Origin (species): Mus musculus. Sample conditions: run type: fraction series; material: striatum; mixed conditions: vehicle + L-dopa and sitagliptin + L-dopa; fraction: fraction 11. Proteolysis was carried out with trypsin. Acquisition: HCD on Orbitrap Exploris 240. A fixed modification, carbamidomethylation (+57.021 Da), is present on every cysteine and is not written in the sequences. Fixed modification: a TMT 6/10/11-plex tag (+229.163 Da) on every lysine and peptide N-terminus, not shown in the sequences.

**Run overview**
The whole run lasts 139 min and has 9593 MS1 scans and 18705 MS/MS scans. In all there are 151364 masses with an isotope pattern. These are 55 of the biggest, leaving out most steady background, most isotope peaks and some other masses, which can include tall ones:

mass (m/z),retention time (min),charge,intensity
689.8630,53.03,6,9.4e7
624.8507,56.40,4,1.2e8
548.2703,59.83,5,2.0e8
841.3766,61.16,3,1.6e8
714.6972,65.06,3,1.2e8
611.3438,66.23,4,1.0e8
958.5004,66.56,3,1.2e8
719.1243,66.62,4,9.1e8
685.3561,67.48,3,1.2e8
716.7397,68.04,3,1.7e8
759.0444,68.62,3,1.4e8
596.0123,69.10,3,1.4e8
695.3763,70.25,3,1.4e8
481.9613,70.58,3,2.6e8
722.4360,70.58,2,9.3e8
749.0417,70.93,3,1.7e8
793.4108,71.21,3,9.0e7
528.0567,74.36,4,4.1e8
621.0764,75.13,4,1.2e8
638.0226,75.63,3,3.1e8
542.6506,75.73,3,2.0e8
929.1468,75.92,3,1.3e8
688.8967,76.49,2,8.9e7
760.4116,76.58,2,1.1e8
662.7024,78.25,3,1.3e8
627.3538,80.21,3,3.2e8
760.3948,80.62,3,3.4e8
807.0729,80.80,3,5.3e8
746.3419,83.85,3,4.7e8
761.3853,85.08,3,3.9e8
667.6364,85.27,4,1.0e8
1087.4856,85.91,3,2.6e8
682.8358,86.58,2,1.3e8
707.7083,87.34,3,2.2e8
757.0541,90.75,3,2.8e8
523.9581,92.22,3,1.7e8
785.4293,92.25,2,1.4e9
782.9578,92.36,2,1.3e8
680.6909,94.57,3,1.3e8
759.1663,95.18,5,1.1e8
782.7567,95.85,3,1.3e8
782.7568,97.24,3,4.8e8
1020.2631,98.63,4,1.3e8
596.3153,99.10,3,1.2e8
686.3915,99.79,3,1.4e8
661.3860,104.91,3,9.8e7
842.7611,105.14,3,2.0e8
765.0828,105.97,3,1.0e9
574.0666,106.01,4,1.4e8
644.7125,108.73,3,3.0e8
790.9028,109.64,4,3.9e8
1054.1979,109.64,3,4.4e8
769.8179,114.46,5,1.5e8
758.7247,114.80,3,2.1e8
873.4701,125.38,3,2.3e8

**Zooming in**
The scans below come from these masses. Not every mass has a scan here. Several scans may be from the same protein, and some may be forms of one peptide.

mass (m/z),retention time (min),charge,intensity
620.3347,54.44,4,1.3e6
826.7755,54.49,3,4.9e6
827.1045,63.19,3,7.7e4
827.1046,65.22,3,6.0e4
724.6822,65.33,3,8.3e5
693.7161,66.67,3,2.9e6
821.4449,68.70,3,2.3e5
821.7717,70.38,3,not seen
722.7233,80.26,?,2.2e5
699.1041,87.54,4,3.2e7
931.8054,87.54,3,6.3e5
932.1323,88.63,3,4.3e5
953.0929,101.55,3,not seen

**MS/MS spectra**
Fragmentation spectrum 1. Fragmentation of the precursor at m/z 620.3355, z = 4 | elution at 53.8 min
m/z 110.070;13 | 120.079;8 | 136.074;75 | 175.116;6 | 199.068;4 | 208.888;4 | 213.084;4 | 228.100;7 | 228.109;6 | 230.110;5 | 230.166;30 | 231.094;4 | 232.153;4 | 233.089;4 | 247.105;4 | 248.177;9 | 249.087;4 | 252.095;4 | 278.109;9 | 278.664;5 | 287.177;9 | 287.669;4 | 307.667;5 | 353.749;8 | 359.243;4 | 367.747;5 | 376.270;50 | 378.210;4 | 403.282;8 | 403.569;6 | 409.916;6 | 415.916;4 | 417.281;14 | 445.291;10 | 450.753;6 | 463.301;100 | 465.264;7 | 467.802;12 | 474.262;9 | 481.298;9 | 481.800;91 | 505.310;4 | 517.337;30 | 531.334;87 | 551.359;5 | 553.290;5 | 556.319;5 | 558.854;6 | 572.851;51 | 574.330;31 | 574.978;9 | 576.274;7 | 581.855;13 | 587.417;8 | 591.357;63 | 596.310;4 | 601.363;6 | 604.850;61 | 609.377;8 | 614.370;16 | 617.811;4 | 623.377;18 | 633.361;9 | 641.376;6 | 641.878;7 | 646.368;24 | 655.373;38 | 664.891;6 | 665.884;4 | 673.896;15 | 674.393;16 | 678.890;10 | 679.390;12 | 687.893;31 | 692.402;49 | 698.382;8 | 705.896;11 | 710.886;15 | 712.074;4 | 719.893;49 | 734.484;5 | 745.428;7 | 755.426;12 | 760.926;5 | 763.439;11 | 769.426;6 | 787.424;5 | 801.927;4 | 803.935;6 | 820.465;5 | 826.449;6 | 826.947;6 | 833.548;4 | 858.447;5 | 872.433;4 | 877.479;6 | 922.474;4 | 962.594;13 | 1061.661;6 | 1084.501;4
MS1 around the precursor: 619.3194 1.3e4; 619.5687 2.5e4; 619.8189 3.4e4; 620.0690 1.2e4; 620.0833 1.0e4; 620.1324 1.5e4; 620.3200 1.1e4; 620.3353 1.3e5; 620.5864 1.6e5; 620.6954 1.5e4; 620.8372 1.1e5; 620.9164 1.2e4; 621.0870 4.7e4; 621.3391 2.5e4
Proposed peptides:
* KFVEVM(ox)TEYNATQSK (99%)
Source protein: Syntaxin-1B (Stx1b, P61264)
Peak annotations: 463.301 [y2] | 481.800 [b4 2+] | 531.334 [b5 2+] | 136.074 [imm Y] | 591.357 [y3] | 604.850 [b6 2+] | 376.270 [y1] | 692.402 [y4] | 719.893 [b8 2+] | 655.373 [b7 2+] | 574.330 [y3-NH3] | 230.166 [whole tag] | 646.368 [b7-H2O 2+] | 674.393 [y4-H2O] | 710.886 [b8-H2O 2+] | 417.281 [b3 2+] | 962.594 [b4] | 763.439 [y5] | 445.291 [y2-H2O] | 278.109 [int. YN] | 287.177 [y3-H2O 2+] | 120.079 [imm F] | 587.417 [b1] | 745.428 [y5-H2O] | 1061.661 [b5] | 877.479 [y6] | 367.747 [b2 2+] | 858.447 [b10 2+] | 230.110 [int. TQ] | 734.484 [b2] | 287.669 [y3-NH3 2+] | 359.243 [y1-NH3] | 232.153 [y2 2+] | 213.084 [int. TE-H2O] | 833.548 [b3] | 247.105 [int. VM(ox)] | 249.087 [int. M(ox)T] | 231.094 [int. TE]

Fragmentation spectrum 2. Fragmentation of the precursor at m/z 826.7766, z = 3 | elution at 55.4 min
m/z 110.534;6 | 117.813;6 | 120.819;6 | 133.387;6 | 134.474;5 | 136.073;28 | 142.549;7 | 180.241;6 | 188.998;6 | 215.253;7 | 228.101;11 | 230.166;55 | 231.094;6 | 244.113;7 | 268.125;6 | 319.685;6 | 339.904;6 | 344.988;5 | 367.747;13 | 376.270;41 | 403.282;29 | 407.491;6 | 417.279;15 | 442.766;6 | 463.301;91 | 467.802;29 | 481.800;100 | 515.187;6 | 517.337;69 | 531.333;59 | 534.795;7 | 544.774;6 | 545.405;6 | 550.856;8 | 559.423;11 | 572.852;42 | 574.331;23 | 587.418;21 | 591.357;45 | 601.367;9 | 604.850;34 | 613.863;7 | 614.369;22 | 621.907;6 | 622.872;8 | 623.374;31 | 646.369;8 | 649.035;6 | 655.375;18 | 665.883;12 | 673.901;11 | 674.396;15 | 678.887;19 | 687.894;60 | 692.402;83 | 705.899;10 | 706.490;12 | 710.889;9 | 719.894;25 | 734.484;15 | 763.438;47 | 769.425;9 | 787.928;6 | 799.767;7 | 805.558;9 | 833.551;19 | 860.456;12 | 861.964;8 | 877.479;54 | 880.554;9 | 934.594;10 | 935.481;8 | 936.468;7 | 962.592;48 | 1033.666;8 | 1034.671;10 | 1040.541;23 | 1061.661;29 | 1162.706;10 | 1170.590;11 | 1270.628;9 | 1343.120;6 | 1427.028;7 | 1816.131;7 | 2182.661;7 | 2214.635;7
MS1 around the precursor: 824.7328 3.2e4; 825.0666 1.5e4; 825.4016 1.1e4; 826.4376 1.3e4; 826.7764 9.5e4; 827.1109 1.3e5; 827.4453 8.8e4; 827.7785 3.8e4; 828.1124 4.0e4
Same neutral mass as scan 1, at another charge, but 2 min later. Shared peaks include that scan's b7 2+, b8 2+, y1, y2, y3, y4, y5 and y6.
Proposed peptides:
* KFVEVM(ox)TEYNATQSK (99%)
Source protein: Syntaxin-1B (Stx1b, P61264)
Peak annotations: 481.800 [b4 2+] | 463.301 [y2] | 692.402 [y4] | 531.333 [b5 2+] | 230.166 [whole tag] | 877.479 [y6] | 962.592 [b4] | 763.438 [y5] | 591.357 [y3] | 376.270 [y1] | 604.850 [b6 2+] | 1061.661 [b5] | 136.073 [imm Y] | 719.894 [b8 2+] | 1040.541 [y7] | 574.331 [y3-NH3] | 587.418 [b1] | 833.551 [b3] | 655.375 [b7 2+] | 734.484 [b2] | 417.279 [b3 2+] | 674.396 [y4-H2O] | 367.747 [b2 2+] | 706.490 [a2] | 860.456 [y6-NH3] | 559.423 [a1] | 1034.671 [a5 13C] | 934.594 [a4] | 805.558 [a3] | 1270.628 [y9] | 710.889 [b8-H2O 2+] | 646.369 [b7-H2O 2+] | 935.481 [b12-H2O 2+] | 1033.666 [a5] | 231.094 [int. TE]

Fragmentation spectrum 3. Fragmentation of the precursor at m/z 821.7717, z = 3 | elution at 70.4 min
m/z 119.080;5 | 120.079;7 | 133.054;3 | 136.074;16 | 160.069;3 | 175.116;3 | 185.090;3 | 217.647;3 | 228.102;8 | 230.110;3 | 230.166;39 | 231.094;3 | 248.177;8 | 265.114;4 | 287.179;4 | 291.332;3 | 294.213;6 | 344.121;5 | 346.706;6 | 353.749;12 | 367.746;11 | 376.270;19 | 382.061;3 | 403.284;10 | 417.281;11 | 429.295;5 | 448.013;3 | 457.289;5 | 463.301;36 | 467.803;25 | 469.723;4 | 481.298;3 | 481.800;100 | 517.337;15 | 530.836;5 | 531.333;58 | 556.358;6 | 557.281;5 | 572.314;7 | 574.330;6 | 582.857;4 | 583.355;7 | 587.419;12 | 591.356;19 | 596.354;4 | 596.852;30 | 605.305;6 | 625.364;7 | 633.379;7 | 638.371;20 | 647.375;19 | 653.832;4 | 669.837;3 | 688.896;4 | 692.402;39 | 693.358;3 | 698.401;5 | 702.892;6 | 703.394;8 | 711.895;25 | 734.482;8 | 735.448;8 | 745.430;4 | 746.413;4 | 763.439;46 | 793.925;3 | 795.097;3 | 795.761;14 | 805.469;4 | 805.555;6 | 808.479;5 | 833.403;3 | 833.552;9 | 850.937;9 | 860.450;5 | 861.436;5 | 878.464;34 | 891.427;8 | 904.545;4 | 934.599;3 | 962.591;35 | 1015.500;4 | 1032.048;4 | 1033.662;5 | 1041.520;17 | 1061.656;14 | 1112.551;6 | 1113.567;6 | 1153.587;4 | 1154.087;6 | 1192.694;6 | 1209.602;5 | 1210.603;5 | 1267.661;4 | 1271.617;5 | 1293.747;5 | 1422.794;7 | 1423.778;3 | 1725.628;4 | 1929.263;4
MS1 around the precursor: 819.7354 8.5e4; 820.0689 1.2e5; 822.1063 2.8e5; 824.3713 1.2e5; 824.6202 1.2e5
Compared with scan 2, this peptide measures about 15.01 Da lighter. Shared peaks include that scan's b4 2+, b5, b5 2+, y1, y2, y3, y4 and y5.
Proposed peptides:
* KFVEVMTEYN(deam)ATQSK (99%)
Source protein: Syntaxin-1B (Stx1b, P61264)
Peak annotations: 481.800 [b4 2+] | 531.333 [b5 2+] | 763.439 [y5] | 230.166 [whole tag] | 692.402 [y4] | 463.301 [y2] | 962.591 [b4] | 878.464 [y6] | 596.852 [b6 2+] | 711.895 [b8 2+] | 638.371 [b7-H2O 2+] | 591.356 [y3] | 376.270 [y1] | 647.375 [b7 2+] | 1041.520 [y7] | 136.074 [imm Y] | 1061.656 [b5] | 587.419 [b1] | 417.281 [b3 2+] | 367.746 [b2 2+] | 833.552 [b3] | 850.937 [b10 2+] | 734.482 [b2] | 703.394 [b8-H2O 2+ 13C] | 120.079 [imm F] | 1422.794 [b8] | 294.213 [b1 2+] | 574.330 [y3-NH3] | 805.555 [a3] | 1192.694 [b6] | 702.892 [b8-H2O 2+] | 346.706 [y4 2+] | 861.436 [y6-NH3] | 1293.747 [b7] | 1033.662 [a5] | 860.450 [y6-H2O] | 1271.617 [y9] | 745.430 [y5-H2O] | 746.413 [y5-NH3] | 287.179 [y3-H2O 2+] | 934.599 [a4] | 230.110 [int. TQ] | 231.094 [int. TE]

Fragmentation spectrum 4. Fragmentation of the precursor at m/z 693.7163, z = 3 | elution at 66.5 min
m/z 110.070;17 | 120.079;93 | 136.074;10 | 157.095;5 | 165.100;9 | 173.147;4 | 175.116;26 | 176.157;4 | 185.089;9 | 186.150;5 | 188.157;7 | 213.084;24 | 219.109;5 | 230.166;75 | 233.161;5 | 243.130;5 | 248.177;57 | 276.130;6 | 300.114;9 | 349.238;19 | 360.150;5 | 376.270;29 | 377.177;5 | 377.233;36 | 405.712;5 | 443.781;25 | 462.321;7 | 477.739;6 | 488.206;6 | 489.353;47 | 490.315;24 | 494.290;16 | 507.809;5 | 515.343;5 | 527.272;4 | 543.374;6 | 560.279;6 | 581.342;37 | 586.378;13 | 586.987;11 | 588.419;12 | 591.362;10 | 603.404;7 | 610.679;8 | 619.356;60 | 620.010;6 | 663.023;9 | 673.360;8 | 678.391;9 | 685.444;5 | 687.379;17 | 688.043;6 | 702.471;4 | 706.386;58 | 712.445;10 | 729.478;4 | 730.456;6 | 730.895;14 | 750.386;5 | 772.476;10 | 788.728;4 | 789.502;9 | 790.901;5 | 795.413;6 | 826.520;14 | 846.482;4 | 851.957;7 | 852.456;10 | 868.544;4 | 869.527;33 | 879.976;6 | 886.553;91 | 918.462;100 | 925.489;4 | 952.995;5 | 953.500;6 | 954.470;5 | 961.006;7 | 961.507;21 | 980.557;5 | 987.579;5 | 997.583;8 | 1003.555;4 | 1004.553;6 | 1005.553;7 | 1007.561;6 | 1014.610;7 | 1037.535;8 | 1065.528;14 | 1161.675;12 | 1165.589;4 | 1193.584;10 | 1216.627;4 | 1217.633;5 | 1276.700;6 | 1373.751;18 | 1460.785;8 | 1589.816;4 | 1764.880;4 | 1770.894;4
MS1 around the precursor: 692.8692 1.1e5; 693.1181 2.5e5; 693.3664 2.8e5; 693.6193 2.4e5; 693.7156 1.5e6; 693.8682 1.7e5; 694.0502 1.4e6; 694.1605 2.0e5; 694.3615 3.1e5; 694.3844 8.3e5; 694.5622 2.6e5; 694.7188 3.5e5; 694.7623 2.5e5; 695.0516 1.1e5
Proposed peptides:
* FLESPDFQPSVAKR (99%)
Source protein: Serine/threonine-protein phosphatase 2A 56 kDa regulatory subunit beta isoform (Ppp2r5b, Q6PD28)
Peak annotations: 918.462 [b6] | 120.079 [imm F] | 886.553 [y6] | 230.166 [whole tag] | 619.356 [b3] | 706.386 [b4] | 581.342 [y8 2+] | 377.233 [b1] | 869.527 [y6-NH3] | 175.116 [y1] | 443.781 [y6 2+] | 213.084 [int. PD] | 490.315 [b2] | 349.238 [a1] | 1373.751 [y10] | 687.379 [y10 2+] | 730.895 [y11 2+] | 1065.528 [b7] | 586.378 [y3-NH3] | 1161.675 [y8] | 591.362 [a3] | 1193.584 [b8] | 712.445 [int. PSVAK] | 852.456 [y13 2+ 13C] | 772.476 [y5-NH3] | 185.089 [int. SP] | 678.391 [a4] | 789.502 [y5] | 300.114 [int. SPD] | 1037.535 [a7] | 1460.785 [y11] | 997.583 [y7-NH3] | 1014.610 [y7] | 462.321 [a2] | 851.957 [y13 2+] | 603.404 [y3] | 688.043 [precursor-NH3 3+] | 488.206 [int. PDFQ] | 795.413 [y12 2+] | 276.130 [int. FQ] | 1276.700 [y9] | 157.095 [int. SP-CO] | 507.809 [y7 2+] | 243.130 [int. LE] | 515.343 [y2-NH3] | 685.444 [y4-NH3] | 360.150 [int. PDF] | 702.471 [y4] | 1589.816 [y12] | 868.544 [y6-H2O] | 1165.589 [a8]

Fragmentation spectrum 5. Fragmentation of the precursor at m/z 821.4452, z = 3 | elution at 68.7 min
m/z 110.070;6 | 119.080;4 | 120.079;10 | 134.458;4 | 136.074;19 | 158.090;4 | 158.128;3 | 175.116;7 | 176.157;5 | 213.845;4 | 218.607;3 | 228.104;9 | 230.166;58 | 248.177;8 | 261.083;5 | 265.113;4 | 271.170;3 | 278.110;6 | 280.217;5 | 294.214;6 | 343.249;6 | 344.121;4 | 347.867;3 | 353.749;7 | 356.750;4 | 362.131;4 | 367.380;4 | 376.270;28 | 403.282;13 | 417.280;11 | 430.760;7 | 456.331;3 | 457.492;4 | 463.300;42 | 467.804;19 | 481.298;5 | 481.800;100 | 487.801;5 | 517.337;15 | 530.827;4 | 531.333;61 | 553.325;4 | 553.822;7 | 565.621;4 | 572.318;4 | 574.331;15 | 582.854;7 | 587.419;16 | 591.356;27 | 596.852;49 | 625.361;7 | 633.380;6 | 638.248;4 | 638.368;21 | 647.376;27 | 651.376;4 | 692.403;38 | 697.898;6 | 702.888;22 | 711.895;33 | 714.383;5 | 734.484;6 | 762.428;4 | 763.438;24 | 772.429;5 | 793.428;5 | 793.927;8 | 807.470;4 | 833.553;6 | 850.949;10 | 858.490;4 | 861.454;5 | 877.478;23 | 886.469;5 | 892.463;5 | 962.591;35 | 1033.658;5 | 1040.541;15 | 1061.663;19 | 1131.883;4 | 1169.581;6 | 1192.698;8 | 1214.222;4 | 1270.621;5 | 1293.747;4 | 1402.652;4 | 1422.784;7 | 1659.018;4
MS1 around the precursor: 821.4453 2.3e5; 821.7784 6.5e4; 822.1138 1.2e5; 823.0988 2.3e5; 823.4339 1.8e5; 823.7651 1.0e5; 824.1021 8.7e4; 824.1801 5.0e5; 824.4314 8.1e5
Compared with scan 3, the neutral mass is about 0.98 Da lighter. Recurring here: scan 3's b7 2+, b8, b8 2+, y1, y2, y3, y4 and y5. Moved by the same mass: that scan's y6 to 877.478, y7 to 1040.541, y9 to 1270.621.
Proposed peptides:
* KFVEVMTEYNATQSK (99%)
Source protein: Syntaxin-1B (Stx1b, P61264)
Peak annotations: 481.800 [b4 2+] | 531.333 [b5 2+] | 230.166 [whole tag] | 596.852 [b6 2+] | 463.300 [y2] | 692.403 [y4] | 962.591 [b4] | 711.895 [b8 2+] | 376.270 [y1] | 591.356 [y3] | 647.376 [b7 2+] | 763.438 [y5] | 877.478 [y6] | 702.888 [b8-H2O 2+] | 638.368 [b7-H2O 2+] | 1061.663 [b5] | 136.074 [imm Y] | 587.419 [b1] | 1040.541 [y7] | 574.331 [y3-NH3] | 417.280 [b3 2+] | 120.079 [imm F] | 793.927 [b9 2+ 13C] | 1192.698 [b6] | 1422.784 [b8] | 294.214 [b1 2+] | 278.110 [int. YN] | 833.553 [b3] | 734.484 [b2] | 1169.581 [y8] | 793.428 [b9 2+] | 1033.658 [a5] | 1270.621 [y9] | 1293.747 [b7] | 362.131 [int. MTE] | 344.121 [int. MTE-H2O]

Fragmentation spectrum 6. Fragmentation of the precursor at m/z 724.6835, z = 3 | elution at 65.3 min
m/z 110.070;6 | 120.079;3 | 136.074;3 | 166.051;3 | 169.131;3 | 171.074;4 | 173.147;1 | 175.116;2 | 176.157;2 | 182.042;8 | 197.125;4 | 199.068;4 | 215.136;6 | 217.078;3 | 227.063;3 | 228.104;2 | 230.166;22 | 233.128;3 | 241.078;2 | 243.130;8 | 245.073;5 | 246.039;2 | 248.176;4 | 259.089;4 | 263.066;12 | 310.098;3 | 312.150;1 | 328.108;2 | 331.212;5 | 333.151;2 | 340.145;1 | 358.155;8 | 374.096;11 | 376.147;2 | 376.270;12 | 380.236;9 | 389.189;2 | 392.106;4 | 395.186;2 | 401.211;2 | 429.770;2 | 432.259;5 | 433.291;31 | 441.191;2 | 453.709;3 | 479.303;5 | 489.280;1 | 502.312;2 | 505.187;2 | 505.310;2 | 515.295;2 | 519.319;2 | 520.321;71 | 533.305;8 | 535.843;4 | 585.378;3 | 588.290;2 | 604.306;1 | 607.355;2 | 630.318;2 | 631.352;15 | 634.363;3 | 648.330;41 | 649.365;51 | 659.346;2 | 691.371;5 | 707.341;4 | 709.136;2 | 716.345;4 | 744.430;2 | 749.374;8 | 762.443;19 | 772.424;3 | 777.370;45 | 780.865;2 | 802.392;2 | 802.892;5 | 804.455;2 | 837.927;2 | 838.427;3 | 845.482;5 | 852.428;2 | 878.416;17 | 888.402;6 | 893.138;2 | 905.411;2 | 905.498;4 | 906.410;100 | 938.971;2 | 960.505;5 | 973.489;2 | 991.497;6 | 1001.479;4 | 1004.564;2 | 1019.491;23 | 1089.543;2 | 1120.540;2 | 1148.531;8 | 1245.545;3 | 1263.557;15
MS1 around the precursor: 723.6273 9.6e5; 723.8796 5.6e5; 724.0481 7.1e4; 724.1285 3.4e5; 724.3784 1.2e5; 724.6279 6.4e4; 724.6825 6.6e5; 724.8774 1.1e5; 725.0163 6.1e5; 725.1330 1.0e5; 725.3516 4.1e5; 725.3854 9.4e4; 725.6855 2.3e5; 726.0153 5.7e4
Proposed peptides:
* TTTN(deam)EELEDM(ox)LESGK (99%)
Source protein: Syntaxin-1B (Stx1b, P61264)
Peak annotations: 906.410 [b6] | 520.321 [y3] | 649.365 [y4] | 777.370 [b5] | 648.330 [b4] | 433.291 [y2] | 1019.491 [b7] | 230.166 [whole tag] | 762.443 [y5] | 878.416 [a6] | 1263.557 [b9] | 631.352 [y4-H2O] | 376.270 [y1] | 263.066 [int. DM(ox)] | 374.096 [int. EDM(ox)-H2O] | 358.155 [int. LED] | 533.305 [b3] | 1148.531 [b8] | 749.374 [a5] | 243.130 [int. EL] | 888.402 [b6-H2O] | 991.497 [a7] | 215.136 [int. EL-CO] | 960.505 [y7-CH4SO] | 432.259 [b2] | 331.212 [b1] | 245.073 [int. N(deam)E] | 845.482 [y6-CH4SO] | 199.068 [int. TN(deam)-H2O] | 392.106 [int. EDM(ox)] | 259.089 [int. EE] | 1001.479 [b7-H2O] | 227.063 [int. N(deam)E-H2O] | 1245.545 [b9-H2O] | 217.078 [int. TN(deam)] | 1089.543 [y8-CH4SO] | 1120.540 [a8] | 241.078 [int. EE-H2O] | 505.187 [int. LEDM(ox)] | 744.430 [y5-H2O] | 376.147 [int. DM(ox)L] | 630.318 [b4-H2O] | 505.310 [a3] | 515.295 [b3-H2O] | 502.312 [y3-H2O] | 340.145 [int. LED-H2O]

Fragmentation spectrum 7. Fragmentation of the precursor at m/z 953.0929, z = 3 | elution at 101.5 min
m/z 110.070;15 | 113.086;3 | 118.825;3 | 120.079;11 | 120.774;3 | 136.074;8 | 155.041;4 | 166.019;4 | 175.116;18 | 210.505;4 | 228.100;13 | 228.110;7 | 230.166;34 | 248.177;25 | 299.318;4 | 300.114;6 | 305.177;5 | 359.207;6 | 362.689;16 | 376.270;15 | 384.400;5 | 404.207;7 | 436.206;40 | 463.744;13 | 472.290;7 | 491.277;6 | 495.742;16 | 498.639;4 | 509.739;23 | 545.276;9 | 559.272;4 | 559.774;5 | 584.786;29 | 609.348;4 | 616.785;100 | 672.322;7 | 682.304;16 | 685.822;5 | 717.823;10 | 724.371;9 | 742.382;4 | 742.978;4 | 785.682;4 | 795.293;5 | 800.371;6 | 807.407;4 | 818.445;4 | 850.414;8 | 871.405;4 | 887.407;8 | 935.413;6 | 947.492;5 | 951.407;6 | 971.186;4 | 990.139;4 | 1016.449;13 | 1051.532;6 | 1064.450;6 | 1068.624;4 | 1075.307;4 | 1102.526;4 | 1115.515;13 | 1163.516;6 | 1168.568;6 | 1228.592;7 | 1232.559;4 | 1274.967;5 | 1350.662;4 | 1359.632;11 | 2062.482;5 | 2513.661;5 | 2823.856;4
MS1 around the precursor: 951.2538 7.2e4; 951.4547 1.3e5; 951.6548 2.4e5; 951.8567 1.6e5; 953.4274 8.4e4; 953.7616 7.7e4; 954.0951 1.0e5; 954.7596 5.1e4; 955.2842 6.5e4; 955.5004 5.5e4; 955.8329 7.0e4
Proposed peptides:
* ELHDM(ox)FVDMAM(ox)LVESQGEMIDR (99%)
Source protein: Syntaxin-1B (Stx1b, P61264)
Peak annotations: 616.785 [b8 2+] | 436.206 [b5 2+] | 230.166 [whole tag] | 509.739 [b6 2+] | 175.116 [y1] | 682.304 [b9 2+] | 362.689 [b4 2+] | 110.070 [imm H] | 120.079 [imm F] | 1359.632 [y12-CH4SO] | 717.823 [b10 2+] | 724.371 [b4] | 472.290 [b2] | 359.207 [b1] | 935.413 [y8] | 1163.516 [y10] | 1064.450 [y9] | 1168.568 [b8-CH4SO] | 559.774 [b7 2+ 13C] | 305.177 [b3 2+] | 559.272 [b7 2+] | 871.405 [b5] | 609.348 [b3] | 1232.559 [b8] | 807.407 [b5-CH4SO]

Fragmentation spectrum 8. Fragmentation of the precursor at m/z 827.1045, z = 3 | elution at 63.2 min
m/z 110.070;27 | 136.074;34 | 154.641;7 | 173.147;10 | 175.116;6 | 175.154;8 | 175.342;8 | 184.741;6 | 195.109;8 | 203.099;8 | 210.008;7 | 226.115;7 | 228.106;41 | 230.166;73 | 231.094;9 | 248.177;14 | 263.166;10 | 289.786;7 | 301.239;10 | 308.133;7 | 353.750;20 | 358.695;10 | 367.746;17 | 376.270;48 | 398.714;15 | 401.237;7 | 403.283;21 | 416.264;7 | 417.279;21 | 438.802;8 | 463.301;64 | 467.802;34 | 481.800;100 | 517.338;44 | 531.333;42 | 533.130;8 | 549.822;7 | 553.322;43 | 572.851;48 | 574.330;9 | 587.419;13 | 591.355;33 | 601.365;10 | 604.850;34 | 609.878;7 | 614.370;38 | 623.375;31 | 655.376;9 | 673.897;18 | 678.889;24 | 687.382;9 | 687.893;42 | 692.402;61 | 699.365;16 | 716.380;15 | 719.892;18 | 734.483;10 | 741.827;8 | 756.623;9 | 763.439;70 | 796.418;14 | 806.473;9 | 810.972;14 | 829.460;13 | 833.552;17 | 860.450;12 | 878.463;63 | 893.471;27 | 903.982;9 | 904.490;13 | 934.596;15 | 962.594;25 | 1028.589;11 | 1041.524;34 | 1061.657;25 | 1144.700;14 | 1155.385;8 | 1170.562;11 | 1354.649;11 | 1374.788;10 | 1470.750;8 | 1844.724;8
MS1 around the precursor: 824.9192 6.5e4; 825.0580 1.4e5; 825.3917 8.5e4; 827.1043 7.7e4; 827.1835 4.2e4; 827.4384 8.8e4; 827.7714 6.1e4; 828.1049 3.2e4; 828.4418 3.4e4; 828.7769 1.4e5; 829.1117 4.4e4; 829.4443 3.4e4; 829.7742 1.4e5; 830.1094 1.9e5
Against scan 1, this peptide measures about 0.98 Da heavier. The peaks in common include scan 1's b6 2+, b7 2+, b8 2+, y1, y2, y3, y4 and y5. Shifted by that mass: scan 1's y6 to 878.463.
Proposed peptides:
* KFVEVM(ox)TEYN(deam)ATQSK (99%)
Source protein: Syntaxin-1B (Stx1b, P61264)
Peak annotations: 481.800 [b4 2+] | 230.166 [whole tag] | 763.439 [y5] | 463.301 [y2] | 878.463 [y6] | 692.402 [y4] | 376.270 [y1] | 531.333 [b5 2+] | 1041.524 [y7] | 136.074 [imm Y] | 604.850 [b6 2+] | 591.355 [y3] | 1061.657 [b5] | 962.594 [b4] | 417.279 [b3 2+] | 719.892 [b8 2+] | 833.552 [b3] | 367.746 [b2 2+] | 934.596 [a4] | 1144.700 [b6-CH4SO] | 587.419 [b1] | 860.450 [y6-H2O] | 1354.649 [y10-CH4SO] | 1170.562 [y8] | 734.483 [b2] | 1374.788 [b8-CH4SO] | 231.094 [int. TE] | 655.376 [b7 2+] | 574.330 [y3-NH3] | 203.099 [int. TE-CO]

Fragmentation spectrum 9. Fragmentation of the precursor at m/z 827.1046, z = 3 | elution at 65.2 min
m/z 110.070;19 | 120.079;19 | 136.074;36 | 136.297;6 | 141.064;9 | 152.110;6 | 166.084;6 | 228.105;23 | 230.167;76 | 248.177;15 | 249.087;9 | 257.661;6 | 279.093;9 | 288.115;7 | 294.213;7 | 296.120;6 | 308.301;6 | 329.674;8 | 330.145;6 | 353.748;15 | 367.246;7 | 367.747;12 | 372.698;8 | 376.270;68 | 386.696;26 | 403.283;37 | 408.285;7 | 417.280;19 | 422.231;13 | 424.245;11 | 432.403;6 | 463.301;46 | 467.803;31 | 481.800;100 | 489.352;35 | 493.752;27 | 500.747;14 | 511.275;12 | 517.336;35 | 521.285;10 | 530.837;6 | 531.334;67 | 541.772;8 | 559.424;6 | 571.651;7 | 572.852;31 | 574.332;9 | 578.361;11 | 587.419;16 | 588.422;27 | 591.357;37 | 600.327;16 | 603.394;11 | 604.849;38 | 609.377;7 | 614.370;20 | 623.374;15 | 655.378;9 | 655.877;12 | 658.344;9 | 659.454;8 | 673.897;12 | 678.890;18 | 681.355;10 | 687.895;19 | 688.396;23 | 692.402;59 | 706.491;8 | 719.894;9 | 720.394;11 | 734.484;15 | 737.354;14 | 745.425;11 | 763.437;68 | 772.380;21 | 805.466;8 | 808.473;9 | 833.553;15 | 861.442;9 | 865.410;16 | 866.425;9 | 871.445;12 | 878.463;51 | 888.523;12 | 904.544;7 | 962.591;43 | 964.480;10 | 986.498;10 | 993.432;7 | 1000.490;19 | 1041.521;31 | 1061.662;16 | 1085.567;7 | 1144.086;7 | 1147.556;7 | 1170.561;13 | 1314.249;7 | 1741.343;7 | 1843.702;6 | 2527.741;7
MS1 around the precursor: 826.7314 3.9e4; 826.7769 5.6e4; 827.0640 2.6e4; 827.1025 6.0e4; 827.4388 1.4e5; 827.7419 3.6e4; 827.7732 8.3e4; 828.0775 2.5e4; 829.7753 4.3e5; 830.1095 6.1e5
The same precursor as scan 8, but 2 min later. Shared peaks include scan 8's y1, y2, y3, y4, y5, y6, y7 and y8.
Proposed peptides:
* KFVEVM(ox)TEYN(deam)ATQSK (99%)
Source protein: Syntaxin-1B (Stx1b, P61264)
Peak annotations: 481.800 [b4 2+] | 230.167 [whole tag] | 763.437 [y5] | 376.270 [y1] | 531.334 [b5 2+] | 692.402 [y4] | 878.463 [y6] | 463.301 [y2] | 962.591 [b4] | 604.849 [b6 2+] | 591.357 [y3] | 136.074 [imm Y] | 1041.521 [y7] | 120.079 [imm F] | 1000.490 [b13-NH3 2+] | 417.280 [b3 2+] | 587.419 [b1] | 1061.662 [b5] | 833.553 [b3] | 734.484 [b2] | 1170.561 [y8] | 367.747 [b2 2+] | 655.877 [b7 2+ 13C] | 720.394 [b8 2+ 13C] | 745.425 [y5-H2O] | 861.442 [y6-NH3] | 279.093 [int. YN(deam)] | 574.332 [y3-NH3] | 249.087 [int. M(ox)T] | 655.378 [b7 2+] | 719.894 [b8 2+] | 706.491 [a2] | 294.213 [b1 2+] | 288.115 [int. N(deam)AT] | 559.424 [a1]

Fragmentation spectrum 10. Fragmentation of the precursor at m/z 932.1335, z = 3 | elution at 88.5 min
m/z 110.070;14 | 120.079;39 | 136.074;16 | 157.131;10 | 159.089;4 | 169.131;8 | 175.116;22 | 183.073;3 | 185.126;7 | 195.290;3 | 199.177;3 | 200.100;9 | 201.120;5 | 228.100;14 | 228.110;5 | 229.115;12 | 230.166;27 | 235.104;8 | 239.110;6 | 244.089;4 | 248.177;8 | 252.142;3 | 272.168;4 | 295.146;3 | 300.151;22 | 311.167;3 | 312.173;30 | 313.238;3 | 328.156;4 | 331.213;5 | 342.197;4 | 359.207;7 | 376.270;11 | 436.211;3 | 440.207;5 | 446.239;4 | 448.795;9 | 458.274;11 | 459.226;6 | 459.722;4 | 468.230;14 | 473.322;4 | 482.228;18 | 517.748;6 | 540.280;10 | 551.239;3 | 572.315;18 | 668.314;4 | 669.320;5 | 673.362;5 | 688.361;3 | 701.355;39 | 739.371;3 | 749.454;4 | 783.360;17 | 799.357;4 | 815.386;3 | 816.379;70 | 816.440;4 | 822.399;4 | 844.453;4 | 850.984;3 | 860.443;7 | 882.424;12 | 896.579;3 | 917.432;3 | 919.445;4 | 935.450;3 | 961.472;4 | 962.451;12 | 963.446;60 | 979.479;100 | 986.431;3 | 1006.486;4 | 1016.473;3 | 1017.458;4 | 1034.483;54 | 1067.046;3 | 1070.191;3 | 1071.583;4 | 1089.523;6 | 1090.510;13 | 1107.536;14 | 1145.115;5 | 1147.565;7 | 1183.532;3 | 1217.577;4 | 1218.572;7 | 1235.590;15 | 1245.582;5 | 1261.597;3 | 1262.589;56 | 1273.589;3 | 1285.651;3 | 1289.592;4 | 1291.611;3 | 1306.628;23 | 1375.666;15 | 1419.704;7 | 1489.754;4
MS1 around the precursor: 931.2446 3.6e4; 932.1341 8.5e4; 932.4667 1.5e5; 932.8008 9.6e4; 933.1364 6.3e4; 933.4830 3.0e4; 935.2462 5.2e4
Proposed peptides:
* EVNEN(deam)FAIDLIAQQPVNEVEHR (99%)
Source protein: NADH dehydrogenase [ubiquinone] iron-sulfur protein 6, mitochondrial (Ndufs6, P52503)
Peak annotations: 979.479 [y8] | 816.379 [b5] | 963.446 [b6] | 1262.589 [b9] | 1034.483 [b7] | 120.079 [imm F] | 701.355 [b4] | 312.173 [y2] | 230.166 [whole tag] | 1306.628 [y11] | 175.116 [y1] | 300.151 [int. AID] | 572.315 [b3] | 783.360 [y6] | 1235.590 [y10] | 1375.666 [b10] | 1107.536 [y9] | 110.070 [imm H] | 1090.510 [y9-NH3] | 962.451 [y8-NH3] | 882.424 [y7] | 229.115 [int. ID] | 458.274 [b2] | 540.280 [y4] | 157.131 [int. AI-CO] | 200.100 [int. AQ] | 359.207 [b1] | 185.126 [int. AI] | 1419.704 [y12] | 1147.565 [b8] | 1218.572 [y10-NH3] | 1089.523 [y9-H2O] | 673.362 [a4] | 201.120 [int. ID-CO] | 331.213 [a1] | 440.207 [int. PVNE] | 669.320 [y5] | 799.357 [b5-NH3] | 342.197 [int. IDL] | 244.089 [int. NE] | 1006.486 [a7] | 1289.592 [y11-NH3] | 961.472 [y8-H2O] | 668.314 [int. PVNEVE] | 1017.458 [b7-NH3] | 1217.577 [y10-H2O] | 328.156 [int. AQQ] | 935.450 [a6] | 1016.473 [b7-H2O] | 295.146 [y2-NH3] | 311.167 [int. PVN]

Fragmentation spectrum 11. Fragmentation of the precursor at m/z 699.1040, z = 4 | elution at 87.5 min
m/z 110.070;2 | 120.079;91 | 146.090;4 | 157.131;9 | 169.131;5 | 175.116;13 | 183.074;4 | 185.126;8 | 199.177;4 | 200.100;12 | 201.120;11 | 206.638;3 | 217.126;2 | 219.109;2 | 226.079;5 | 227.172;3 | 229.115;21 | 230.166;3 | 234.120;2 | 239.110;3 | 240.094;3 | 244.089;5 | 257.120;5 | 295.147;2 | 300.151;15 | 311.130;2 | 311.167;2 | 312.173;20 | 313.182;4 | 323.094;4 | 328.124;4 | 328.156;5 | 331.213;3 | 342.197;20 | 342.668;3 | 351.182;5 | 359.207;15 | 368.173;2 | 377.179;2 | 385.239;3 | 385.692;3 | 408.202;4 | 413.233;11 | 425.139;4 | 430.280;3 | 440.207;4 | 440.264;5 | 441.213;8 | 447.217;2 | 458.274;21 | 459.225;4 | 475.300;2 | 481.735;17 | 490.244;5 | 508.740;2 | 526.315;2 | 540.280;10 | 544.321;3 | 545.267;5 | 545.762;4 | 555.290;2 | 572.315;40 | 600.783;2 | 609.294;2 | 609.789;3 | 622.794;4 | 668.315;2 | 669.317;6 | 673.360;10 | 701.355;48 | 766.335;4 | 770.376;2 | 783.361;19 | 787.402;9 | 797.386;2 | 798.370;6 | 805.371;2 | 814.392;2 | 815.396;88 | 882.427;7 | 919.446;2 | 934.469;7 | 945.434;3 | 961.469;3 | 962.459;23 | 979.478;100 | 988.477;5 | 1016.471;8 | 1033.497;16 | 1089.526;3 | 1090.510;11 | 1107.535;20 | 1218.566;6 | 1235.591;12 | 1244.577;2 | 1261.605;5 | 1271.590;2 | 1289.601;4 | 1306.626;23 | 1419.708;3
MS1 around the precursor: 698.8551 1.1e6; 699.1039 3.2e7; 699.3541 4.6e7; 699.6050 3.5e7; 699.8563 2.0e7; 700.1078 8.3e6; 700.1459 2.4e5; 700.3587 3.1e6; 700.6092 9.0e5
Compared with scan 10, the neutral mass is about 0.99 Da lighter. Recurring here: scan 10's y5, y6, y7, y8, y9, y10, y11 and y12. Moved by the same mass: scan 10's b5 to 815.396, b6 to 962.459, b7 to 1033.497, b9 to 1261.605.
Proposed peptides:
* EVNENFAIDLIAQQPVNEVEHR (99%)
Source protein: NADH dehydrogenase [ubiquinone] iron-sulfur protein 6, mitochondrial (Ndufs6, P52503)
Peak annotations: 979.478 [y8] | 120.079 [imm F] | 815.396 [b5] | 701.355 [b4] | 572.315 [b3] | 1306.626 [y11] | 962.459 [b6] | 458.274 [b2] | 229.115 [int. ID] | 1107.535 [y9] | 312.173 [y2] | 342.197 [int. IDL] | 783.361 [y6] | 1033.497 [b7] | 359.207 [b1] | 300.151 [int. AID] | 175.116 [y1] | 1235.591 [y10] | 200.100 [int. AQ] | 201.120 [int. ID-CO] | 413.233 [int. AIDL] | 1090.510 [y9-NH3] | 540.280 [y4] | 673.360 [a4] | 787.402 [a5] | 157.131 [int. AI-CO] | 1016.471 [b7-NH3] | 185.126 [int. AI] | 441.213 [y3] | 882.427 [y7] | 934.469 [a6] | 1218.566 [y10-NH3] | 669.317 [y5] | 798.370 [b5-NH3] | 244.089 [int. NE] | 545.267 [y9-H2O 2+] | 490.244 [y8 2+] | 226.079 [int. NE-H2O] | 328.156 [int. AQQ] | 440.264 [b2-H2O] | 257.120 [int. QQ] | 1261.605 [b9] | 545.762 [y9-NH3 2+] | 313.182 [int. IAQ] | 199.177 [int. LI-CO] | 1289.601 [y11-NH3] | 440.207 [int. PVNE] | 766.335 [y6-NH3] | 1089.526 [y9-H2O] | 430.280 [a2] | 227.172 [int. LI] | 1419.708 [y12] | 331.213 [a1] | 945.434 [b6-NH3] | 961.469 [y8-H2O] | 230.166 [whole tag] | 609.789 [y10-NH3 2+] | 544.321 [a3] | 609.294 [y10-H2O 2+] | 668.315 [int. PVNEVE] | 447.217 [int. FAID] | 219.109 [int. FA] | 311.167 [int. PVN] | 1244.577 [b9-NH3] | 797.386 [b5-H2O] | 295.147 [y2-NH3] | 110.070 [imm H] | 555.290 [b3-NH3]

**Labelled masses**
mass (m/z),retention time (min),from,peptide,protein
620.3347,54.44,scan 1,KFVEVM(ox)TEYNATQSK,Stx1b
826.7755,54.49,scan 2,KFVEVM(ox)TEYNATQSK,Stx1b
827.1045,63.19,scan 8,KFVEVM(ox)TEYN(deam)ATQSK,Stx1b
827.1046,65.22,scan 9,KFVEVM(ox)TEYN(deam)ATQSK,Stx1b
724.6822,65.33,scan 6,TTTN(deam)EELEDM(ox)LESGK,Stx1b
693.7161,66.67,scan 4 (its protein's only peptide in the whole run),FLESPDFQPSVAKR,Ppp2r5b (rests on one peptide)
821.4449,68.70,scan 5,KFVEVMTEYNATQSK,Stx1b
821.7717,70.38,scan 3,KFVEVMTEYN(deam)ATQSK,Stx1b
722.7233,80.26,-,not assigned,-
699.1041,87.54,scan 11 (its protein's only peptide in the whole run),EVNENFAIDLIAQQPVNEVEHR,Ndufs6 (rests on one peptide)
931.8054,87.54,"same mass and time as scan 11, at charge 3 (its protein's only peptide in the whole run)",EVNENFAIDLIAQQPVNEVEHR,Ndufs6 (rests on one peptide)
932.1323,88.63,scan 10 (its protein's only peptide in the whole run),EVNEN(deam)FAIDLIAQQPVNEVEHR,Ndufs6 (rests on one peptide)
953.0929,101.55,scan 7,ELHDM(ox)FVDMAM(ox)LVESQGEMIDR,Stx1b

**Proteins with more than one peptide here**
- Scans 1, 2, 3, 5, 6, 7, 8 and 9: 3 peptides of Syntaxin-1B (Stx1b, P61264). These scans cover residues 125-139, 158-172 and 210-231 of its 288 residues.